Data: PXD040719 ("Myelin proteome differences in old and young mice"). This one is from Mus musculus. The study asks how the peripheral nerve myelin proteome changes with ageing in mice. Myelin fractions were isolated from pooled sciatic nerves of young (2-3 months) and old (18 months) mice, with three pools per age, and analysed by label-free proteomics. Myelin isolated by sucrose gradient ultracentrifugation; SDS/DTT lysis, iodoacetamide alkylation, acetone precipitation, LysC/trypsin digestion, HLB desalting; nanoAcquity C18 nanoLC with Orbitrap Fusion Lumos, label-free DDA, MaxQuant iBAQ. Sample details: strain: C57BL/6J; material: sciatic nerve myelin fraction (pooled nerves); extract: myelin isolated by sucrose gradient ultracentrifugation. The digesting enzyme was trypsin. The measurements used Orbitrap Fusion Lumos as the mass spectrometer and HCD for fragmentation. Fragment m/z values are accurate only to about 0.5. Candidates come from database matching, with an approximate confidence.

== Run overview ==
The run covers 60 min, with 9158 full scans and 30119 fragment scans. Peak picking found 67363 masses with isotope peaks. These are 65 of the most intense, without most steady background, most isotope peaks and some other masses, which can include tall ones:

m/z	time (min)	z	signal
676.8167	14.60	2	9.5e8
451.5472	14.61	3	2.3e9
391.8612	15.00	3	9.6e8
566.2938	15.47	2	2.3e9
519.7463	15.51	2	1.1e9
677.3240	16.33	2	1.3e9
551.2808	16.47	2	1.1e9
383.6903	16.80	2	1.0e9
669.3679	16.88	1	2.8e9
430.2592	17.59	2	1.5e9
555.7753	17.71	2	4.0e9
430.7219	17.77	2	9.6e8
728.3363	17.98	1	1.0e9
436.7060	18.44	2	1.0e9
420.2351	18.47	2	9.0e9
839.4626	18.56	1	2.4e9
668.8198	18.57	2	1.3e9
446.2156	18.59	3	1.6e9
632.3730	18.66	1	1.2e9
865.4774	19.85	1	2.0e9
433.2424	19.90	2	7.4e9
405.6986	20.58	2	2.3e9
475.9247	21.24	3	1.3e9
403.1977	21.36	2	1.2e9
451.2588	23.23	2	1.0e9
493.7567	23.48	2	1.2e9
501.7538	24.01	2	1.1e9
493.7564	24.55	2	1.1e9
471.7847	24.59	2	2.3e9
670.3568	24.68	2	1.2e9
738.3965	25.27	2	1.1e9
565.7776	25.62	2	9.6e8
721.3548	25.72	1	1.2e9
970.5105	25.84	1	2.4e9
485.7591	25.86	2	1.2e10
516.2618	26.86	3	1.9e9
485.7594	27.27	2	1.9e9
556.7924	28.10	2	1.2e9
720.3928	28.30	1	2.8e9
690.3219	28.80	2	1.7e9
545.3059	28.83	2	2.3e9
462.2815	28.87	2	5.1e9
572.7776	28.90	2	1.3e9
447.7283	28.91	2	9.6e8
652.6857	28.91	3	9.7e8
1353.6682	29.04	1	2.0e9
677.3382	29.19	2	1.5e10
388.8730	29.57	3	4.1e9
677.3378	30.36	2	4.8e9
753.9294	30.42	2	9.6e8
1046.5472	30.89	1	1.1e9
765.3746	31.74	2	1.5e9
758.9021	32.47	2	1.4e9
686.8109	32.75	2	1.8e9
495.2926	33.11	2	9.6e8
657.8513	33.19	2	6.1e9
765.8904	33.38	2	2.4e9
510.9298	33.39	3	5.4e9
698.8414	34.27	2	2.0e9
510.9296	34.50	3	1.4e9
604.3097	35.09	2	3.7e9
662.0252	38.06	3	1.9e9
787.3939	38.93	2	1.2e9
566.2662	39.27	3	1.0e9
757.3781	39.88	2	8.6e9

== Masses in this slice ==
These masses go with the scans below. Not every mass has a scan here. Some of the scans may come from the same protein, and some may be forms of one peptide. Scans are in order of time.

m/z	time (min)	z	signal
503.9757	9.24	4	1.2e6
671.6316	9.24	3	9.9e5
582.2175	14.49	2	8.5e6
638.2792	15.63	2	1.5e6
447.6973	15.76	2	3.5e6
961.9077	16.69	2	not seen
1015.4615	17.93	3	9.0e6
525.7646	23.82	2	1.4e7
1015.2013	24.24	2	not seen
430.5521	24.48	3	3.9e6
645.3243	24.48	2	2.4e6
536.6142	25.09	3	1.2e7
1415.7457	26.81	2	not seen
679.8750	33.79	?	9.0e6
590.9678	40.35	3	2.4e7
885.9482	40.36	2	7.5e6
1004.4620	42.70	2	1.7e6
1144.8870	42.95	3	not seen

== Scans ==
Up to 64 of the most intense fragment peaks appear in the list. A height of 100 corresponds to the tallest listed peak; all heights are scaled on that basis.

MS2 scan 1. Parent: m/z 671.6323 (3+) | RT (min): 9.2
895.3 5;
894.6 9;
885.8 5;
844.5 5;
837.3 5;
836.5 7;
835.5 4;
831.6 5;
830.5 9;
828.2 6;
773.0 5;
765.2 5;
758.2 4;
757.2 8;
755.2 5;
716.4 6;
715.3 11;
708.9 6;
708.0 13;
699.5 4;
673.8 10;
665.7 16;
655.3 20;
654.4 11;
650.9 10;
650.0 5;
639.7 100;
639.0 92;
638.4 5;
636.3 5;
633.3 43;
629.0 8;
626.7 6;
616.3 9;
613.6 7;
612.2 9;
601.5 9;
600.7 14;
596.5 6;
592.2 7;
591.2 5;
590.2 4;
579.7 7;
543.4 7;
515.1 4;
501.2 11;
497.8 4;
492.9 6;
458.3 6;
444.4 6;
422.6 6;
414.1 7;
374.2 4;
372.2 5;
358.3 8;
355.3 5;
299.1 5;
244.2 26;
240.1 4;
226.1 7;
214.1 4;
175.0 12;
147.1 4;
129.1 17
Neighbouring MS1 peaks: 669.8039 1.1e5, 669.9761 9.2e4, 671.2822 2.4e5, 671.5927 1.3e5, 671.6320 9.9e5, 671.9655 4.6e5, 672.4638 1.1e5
Interpretation: REGKEDEAS[Phospho]TDVDEKPK (90%); else REGKEDEAST[Phospho]DVDEKPK (5%)
The site of the modification is ambiguous.
Interpreted peaks for the leading candidate: {"y1": 147.1, "y2": 244.2, "y3": 372.2, "y4": 501.2, "y5": 616.3, "y7": 830.5, "b10(2+)": 592.2, "y2-H2O": 226.1, "b9-H3PO4(2+)": 492.9, "b10-H3PO4(2+)": 543.4, "b13-H3PO4(2+)": 708.0, "b15-H3PO4(2+)": 836.5, "a1 or y1-H2O": 129.1, "b6(2+) or y6(2+)": 358.3, "b11-H3PO4(2+) or y11-H3PO4(2+)": 600.7, "b6 or y6": 715.3, "precursor-H3PO4(3+)": 639.0, "precursor-H2O(3+)": 665.7, "y7+i": 831.6}

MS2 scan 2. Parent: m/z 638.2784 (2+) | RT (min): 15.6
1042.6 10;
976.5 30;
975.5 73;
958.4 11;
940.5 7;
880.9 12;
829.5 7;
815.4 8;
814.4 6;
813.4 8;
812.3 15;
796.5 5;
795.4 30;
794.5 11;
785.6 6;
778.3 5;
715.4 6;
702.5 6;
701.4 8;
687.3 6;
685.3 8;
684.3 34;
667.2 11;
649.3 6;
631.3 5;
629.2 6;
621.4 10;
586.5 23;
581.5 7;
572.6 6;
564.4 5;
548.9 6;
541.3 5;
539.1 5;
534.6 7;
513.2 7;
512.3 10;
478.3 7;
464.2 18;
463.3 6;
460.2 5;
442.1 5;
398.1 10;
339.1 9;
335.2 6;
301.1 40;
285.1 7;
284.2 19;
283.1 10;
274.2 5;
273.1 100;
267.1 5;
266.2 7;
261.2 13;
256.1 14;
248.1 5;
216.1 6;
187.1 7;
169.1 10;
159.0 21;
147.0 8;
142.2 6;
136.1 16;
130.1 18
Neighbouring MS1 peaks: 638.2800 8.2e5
Interpretation: NWYQGDNHNK (99%)
Interpreted peaks: {"y1": 147.0, "y2": 261.2, "y4": 512.3, "y6": 684.3, "y7": 812.3, "y8": 975.5, "b2": 301.1, "b3": 464.2, "b5": 649.3, "y1-NH3": 130.1, "y6-NH3": 667.2, "y7-NH3": 795.4, "y8-NH3": 958.4, "b2-H2O": 283.1, "b2-NH3": 284.2, "b5-H2O": 631.3, "a2": 273.1, "a4": 564.4, "precursor-H2O(2+)": 629.2, "imm(Y)": 136.1, "imm(W)": 159.0, "y6+i": 685.3, "y7-NH3+i": 796.5, "y7+i": 813.4, "y8+i": 976.5}

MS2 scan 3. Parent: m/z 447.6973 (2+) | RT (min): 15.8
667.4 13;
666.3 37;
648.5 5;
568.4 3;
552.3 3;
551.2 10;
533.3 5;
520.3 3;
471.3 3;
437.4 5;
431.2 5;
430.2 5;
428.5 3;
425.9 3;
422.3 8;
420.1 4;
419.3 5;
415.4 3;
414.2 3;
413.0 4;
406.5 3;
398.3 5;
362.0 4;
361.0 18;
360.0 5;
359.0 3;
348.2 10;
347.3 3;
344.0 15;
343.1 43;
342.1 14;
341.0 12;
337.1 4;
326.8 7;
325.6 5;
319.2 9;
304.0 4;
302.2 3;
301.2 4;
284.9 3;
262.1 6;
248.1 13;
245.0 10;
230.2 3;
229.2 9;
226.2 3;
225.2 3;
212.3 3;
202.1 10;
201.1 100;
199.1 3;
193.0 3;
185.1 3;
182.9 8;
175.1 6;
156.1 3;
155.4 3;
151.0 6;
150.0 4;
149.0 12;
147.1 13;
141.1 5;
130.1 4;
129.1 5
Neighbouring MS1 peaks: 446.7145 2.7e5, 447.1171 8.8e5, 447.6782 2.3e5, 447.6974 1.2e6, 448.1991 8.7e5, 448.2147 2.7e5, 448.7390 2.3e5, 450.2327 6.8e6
Interpretation: DLDECATK (99%)
Interpreted peaks: {"y1": 147.1, "y2": 248.1, "y3": 319.2, "y4": 422.3, "y5": 551.2, "y6": 666.3, "b2": 229.2, "y1-H2O": 129.1, "y3-H2O": 301.2, "y5-H2O": 533.3, "a2": 201.1, "y5+i": 552.3, "y6+i": 667.4}

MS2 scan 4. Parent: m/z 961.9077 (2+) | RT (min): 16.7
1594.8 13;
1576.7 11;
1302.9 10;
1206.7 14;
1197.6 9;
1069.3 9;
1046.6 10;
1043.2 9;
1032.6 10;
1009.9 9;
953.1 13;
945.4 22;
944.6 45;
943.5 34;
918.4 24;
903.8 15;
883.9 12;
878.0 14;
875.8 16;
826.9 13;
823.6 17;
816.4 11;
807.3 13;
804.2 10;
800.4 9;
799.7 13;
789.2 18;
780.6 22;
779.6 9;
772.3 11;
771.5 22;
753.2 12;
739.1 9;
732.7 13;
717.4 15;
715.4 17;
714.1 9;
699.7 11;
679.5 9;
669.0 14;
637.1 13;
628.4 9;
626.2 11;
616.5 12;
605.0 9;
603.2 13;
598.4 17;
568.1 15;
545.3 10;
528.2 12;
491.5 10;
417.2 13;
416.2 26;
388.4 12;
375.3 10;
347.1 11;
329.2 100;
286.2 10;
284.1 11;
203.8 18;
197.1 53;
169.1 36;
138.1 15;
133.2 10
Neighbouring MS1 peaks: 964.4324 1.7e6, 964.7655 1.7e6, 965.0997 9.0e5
Interpretation: DKEETEGNESSEATSPVN (99%)
Interpreted peaks: {"y1": 133.2, "y3": 329.2, "y4": 416.2, "y7": 717.4, "b5": 603.2, "b7": 789.2, "b9": 1032.6, "b11": 1206.7, "b15": 1594.8, "b6-NH3": 715.4, "b7-H2O": 771.5, "b15-H2O": 1576.7, "precursor-H2O(2+)": 953.1}

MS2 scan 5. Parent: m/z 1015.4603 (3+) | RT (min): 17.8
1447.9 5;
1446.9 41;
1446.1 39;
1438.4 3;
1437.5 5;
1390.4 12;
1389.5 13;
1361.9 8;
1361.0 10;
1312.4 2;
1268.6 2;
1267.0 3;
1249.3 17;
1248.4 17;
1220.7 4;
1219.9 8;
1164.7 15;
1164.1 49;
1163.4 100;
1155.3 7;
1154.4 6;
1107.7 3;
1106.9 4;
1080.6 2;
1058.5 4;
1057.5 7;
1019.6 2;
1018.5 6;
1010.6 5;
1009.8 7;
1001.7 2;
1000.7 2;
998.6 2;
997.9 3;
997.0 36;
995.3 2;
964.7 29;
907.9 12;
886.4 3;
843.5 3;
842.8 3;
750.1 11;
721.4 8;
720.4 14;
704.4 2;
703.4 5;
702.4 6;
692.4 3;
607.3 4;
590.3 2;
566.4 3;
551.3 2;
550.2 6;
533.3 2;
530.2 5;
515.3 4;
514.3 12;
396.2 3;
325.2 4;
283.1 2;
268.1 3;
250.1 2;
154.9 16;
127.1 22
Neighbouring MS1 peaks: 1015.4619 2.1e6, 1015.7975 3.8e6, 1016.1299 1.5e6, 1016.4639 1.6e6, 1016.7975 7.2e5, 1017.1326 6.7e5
Interpretation: no reliable match

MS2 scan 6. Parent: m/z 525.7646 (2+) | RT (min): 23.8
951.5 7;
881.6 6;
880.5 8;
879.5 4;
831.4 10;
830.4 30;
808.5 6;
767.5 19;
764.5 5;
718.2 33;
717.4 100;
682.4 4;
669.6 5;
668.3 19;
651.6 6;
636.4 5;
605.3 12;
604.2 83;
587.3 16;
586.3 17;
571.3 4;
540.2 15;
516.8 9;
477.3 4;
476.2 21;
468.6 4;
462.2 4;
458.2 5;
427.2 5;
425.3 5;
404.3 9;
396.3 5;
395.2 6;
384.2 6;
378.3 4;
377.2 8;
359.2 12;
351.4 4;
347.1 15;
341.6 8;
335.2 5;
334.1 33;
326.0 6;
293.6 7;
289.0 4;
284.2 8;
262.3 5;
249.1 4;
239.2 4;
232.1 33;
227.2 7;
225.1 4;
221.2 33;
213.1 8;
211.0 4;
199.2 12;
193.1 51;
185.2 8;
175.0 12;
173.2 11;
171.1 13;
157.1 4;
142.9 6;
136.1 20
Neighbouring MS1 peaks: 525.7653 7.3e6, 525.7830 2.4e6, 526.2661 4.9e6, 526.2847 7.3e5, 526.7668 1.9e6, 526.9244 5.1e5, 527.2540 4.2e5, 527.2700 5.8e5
Interpretation: GYILQEDGR (99%)
Interpreted peaks: {"y1": 175.0, "y2": 232.1, "y3": 347.1, "y4": 476.2, "y5": 604.2, "y6": 717.4, "y6(2+)": 359.2, "y7": 830.4, "b2": 221.2, "b3": 334.1, "y1-H2O": 157.1, "y4-H2O": 458.2, "a2": 193.1, "precursor-H2O(2+)": 516.8, "imm(Y)": 136.1, "y4+i": 477.3, "y5+i": 605.3, "y6+i": 718.2, "y7+i": 831.4}

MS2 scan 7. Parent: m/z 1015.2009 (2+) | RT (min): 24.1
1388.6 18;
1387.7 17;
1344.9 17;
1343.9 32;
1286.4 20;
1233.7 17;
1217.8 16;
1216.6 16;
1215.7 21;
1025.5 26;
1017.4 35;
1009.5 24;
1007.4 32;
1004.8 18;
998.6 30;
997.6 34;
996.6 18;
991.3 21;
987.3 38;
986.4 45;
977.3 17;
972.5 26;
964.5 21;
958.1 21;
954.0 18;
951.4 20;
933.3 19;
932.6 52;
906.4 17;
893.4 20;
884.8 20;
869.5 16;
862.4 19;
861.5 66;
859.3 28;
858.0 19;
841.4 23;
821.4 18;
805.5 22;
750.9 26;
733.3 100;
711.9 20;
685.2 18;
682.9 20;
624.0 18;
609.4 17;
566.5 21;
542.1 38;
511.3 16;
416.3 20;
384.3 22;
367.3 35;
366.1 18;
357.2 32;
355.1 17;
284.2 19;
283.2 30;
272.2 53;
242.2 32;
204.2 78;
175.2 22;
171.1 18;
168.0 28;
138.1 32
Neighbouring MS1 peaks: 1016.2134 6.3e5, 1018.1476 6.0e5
Interpretation: unknown

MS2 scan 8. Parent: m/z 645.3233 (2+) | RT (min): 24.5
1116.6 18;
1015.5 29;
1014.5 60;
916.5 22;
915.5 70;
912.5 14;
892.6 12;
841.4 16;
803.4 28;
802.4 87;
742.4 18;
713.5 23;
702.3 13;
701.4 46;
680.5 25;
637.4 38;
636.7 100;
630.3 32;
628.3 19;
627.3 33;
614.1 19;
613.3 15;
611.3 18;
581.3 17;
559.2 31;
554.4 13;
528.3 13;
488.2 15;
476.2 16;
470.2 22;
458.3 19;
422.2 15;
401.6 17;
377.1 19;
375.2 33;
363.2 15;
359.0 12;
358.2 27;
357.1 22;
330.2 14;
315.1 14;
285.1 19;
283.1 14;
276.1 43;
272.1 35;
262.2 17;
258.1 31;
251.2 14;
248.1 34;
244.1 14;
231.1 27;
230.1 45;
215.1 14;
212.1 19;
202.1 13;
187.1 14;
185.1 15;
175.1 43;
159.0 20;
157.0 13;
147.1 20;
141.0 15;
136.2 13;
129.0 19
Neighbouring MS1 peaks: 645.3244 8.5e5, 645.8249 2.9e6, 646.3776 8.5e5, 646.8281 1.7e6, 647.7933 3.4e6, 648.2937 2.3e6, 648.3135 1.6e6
Interpretation: QFVLTAAHCSGR (99%)
Interpreted peaks: {"y1": 175.1, "y4": 422.2, "y5": 559.2, "y6": 630.3, "y7": 701.4, "y8": 802.4, "y9": 915.5, "y9(2+)": 458.3, "y10": 1014.5, "y11(2+)": 581.3, "b2": 276.1, "b3": 375.2, "b4": 488.2, "y1-H2O": 157.0, "y2-NH3": 215.1, "y6-NH3": 613.3, "b2-H2O": 258.1, "b3-H2O": 357.1, "b3-NH3": 358.2, "b4-H2O": 470.2, "b7-H2O": 713.5, "a2": 248.1, "precursor-H2O(2+)": 636.7, "y7+i": 702.3, "y8+i": 803.4, "y9+i": 916.5, "y10+i": 1015.5}

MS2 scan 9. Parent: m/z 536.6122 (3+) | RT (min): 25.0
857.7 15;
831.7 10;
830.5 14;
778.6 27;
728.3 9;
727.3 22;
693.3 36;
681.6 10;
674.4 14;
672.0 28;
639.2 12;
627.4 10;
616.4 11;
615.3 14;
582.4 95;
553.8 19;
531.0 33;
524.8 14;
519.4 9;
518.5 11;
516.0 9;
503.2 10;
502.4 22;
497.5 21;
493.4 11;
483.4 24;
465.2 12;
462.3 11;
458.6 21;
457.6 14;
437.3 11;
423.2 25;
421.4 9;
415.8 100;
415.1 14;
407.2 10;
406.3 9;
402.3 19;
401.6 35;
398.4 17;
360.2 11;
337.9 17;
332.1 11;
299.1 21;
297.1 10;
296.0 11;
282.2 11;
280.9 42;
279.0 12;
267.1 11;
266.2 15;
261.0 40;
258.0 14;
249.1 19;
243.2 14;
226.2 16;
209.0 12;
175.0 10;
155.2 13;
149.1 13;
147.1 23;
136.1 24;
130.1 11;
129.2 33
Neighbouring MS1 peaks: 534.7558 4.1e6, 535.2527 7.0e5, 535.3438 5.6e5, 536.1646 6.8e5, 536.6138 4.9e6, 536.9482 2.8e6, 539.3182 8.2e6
Interpretation: HQAQIDHYLGLANK (99%)
Interpreted peaks: {"y1": 147.1, "y2": 261.0, "y3": 332.1, "y5": 502.4, "y6": 615.3, "y7": 778.6, "y9(2+)": 516.0, "y12(2+)": 672.0, "b2": 266.2, "b4": 465.2, "b6": 693.3, "b7": 830.5, "b7(2+)": 415.8, "b8(2+)": 497.5, "b9(2+)": 553.8, "b10(2+)": 582.4, "b12(2+)": 674.4, "y1-H2O": 129.2, "b2-NH3": 249.1, "precursor-H2O(3+)": 531.0, "imm(Y)": 136.1}

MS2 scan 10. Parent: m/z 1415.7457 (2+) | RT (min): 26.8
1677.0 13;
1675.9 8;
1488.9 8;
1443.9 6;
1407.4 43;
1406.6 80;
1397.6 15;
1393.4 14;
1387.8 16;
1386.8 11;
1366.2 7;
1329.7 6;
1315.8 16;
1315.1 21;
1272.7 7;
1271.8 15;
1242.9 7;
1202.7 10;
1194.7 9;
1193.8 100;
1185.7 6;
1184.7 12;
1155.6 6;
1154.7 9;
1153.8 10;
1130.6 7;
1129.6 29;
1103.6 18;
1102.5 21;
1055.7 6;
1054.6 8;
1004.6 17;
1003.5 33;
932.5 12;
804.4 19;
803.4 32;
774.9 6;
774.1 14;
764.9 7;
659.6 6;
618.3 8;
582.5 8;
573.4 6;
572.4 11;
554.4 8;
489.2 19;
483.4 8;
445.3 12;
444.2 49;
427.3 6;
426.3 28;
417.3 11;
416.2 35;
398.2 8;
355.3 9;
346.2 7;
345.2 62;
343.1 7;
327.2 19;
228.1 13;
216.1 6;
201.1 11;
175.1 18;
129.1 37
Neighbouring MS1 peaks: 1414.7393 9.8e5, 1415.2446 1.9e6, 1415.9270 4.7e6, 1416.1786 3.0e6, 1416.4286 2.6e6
Interpretation: unidentified

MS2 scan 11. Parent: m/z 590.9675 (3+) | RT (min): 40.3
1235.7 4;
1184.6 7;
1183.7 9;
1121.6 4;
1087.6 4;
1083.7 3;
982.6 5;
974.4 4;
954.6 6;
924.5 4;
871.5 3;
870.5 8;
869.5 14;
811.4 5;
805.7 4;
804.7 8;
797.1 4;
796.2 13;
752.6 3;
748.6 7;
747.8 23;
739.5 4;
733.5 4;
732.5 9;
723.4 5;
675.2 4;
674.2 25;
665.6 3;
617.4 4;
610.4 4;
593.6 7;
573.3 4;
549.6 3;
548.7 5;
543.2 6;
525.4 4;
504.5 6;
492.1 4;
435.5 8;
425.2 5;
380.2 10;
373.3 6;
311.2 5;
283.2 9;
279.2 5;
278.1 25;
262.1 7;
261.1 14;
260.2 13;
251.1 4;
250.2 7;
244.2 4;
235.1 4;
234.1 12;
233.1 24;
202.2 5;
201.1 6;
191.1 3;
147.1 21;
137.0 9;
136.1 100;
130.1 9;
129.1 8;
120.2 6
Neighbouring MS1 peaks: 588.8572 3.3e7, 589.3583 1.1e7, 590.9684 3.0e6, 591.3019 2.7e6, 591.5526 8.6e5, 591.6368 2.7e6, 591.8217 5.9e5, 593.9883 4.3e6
Interpretation: YNFYSNLHDIMLLK (99%)
Interpreted peaks: {"y1": 147.1, "y2": 260.2, "y3": 373.3, "y4": 504.5, "y5": 617.4, "y6": 732.5, "y7": 869.5, "y7(2+)": 435.5, "y8": 982.6, "y8(2+)": 492.1, "y10": 1183.7, "y11(2+)": 674.2, "b2": 278.1, "b3": 425.2, "y1-H2O": 129.1, "y1-NH3": 130.1, "b2-NH3": 261.1, "a2": 250.2, "imm(F)": 120.2, "imm(Y)": 136.1, "y6+i": 733.5, "y7+i": 870.5, "y10+i": 1184.6}

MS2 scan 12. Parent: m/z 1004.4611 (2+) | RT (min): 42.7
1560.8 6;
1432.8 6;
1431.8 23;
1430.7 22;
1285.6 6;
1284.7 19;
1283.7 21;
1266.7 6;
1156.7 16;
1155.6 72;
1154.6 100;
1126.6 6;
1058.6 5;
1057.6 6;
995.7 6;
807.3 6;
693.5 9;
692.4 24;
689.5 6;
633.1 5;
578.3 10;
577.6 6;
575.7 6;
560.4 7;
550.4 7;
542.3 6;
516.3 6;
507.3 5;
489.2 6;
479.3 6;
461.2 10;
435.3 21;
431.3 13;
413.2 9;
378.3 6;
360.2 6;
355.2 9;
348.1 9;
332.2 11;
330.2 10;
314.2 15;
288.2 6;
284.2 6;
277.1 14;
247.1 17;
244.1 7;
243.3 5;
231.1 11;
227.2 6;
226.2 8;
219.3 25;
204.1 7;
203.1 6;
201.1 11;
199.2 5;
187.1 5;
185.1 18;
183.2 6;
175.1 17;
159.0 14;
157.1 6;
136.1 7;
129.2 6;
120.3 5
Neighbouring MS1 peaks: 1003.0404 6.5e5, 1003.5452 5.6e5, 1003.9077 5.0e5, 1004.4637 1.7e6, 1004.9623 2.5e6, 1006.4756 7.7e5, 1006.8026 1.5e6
Interpretation: FVTTEFEPCFDAADFIR (99%)
Interpreted peaks: {"y1": 175.1, "y2": 288.2, "y3": 435.3, "y6": 692.4, "y7": 807.3, "y9": 1057.6, "y10": 1154.6, "y11": 1283.7, "y12": 1430.7, "b2": 247.1, "b3": 348.1, "b5": 578.3, "y1-H2O": 157.1, "y11-NH3": 1266.7, "b3-H2O": 330.2, "b4-H2O": 431.3, "b5-H2O": 560.4, "a2": 219.3, "precursor-H2O(2+)": 995.7, "y6+i": 693.5, "y9+i": 1058.6, "y10+i": 1155.6, "y11+i": 1284.7, "y12+i": 1431.8}

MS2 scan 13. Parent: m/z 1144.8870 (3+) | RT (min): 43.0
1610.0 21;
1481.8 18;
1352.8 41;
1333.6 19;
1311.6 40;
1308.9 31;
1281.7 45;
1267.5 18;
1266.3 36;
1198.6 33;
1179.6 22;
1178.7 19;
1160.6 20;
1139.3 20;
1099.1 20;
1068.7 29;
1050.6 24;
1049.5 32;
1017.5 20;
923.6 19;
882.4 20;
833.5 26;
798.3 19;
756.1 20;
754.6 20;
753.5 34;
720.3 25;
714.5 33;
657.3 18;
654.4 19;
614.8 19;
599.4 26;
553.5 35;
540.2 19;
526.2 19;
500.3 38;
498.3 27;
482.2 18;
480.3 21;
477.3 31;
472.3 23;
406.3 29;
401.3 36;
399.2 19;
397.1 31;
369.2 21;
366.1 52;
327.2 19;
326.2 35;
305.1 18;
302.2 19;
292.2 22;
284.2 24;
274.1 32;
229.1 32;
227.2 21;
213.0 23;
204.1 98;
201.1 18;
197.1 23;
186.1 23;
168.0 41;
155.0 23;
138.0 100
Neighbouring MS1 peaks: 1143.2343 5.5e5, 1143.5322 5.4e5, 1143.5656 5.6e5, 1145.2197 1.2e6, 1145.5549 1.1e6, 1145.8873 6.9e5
Interpretation: VTEAVVATMPEGLTPDLVQEACESELNEATGTK (99%)
Interpreted peaks: {"y3": 305.1, "y4": 406.3, "y5": 477.3, "y7": 720.3, "y8": 833.5, "y10": 1049.5, "y11": 1178.7, "y12": 1281.7, "y13": 1352.8, "y14": 1481.8, "y19(2+)": 1017.5, "y24(2+)": 1266.3, "b2": 201.1, "b4": 401.3, "b5": 500.3, "b6": 599.4, "y11-H2O": 1160.6, "b8-H2O": 753.5, "a3": 302.2, "precursor-H2O(3+)": 1139.3, "b8-H2O+i": 754.6, "y10+i": 1050.6}

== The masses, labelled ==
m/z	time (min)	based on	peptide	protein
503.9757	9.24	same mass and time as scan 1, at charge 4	REGKEDEAS[Phospho]TDVDEKPK (site uncertain)	Slc16a1
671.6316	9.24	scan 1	REGKEDEAS[Phospho]TDVDEKPK (site uncertain)	Slc16a1
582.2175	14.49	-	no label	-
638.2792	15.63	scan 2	NWYQGDNHNK	Slc25a1
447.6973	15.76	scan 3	DLDECATK	Fbn1
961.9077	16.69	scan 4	DKEETEGNESSEATSPVN	Nfasc
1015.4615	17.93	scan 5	no label	-
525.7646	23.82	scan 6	GYILQEDGR	Fbn1
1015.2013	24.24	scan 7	no label	-
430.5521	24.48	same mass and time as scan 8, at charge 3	QFVLTAAHCSGR	Mcpt4
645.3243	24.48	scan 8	QFVLTAAHCSGR	Mcpt4
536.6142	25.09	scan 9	HQAQIDHYLGLANK	Rtn4
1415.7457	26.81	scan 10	no label	-
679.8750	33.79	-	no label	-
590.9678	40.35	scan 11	YNFYSNLHDIMLLK	Mcpt4
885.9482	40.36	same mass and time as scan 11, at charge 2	YNFYSNLHDIMLLK	Mcpt4
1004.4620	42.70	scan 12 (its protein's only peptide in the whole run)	FVTTEFEPCFDAADFIR	Gatm (rests on one peptide)
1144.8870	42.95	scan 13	VTEAVVATMPEGLTPDLVQEACESELNEATGTK	Rtn4

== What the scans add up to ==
- Scans 3 and 6: 2 peptides of Fibrillin-1 (Fbn1, Q61554). These scans cover residues 2475-2483 and 2487-2494 of its 2873 residues.
- Scans 8 and 11: 2 peptides of Mast cell protease 4 (Mcpt4, Q3UN88). These scans cover residues 58-69 and 101-114 of its 246 residues.
- Scans 9 and 13: 2 peptides of Reticulon-4 (Rtn4, Q99P72). These scans cover residues 516-548 and 1128-1141 of its 1162 residues.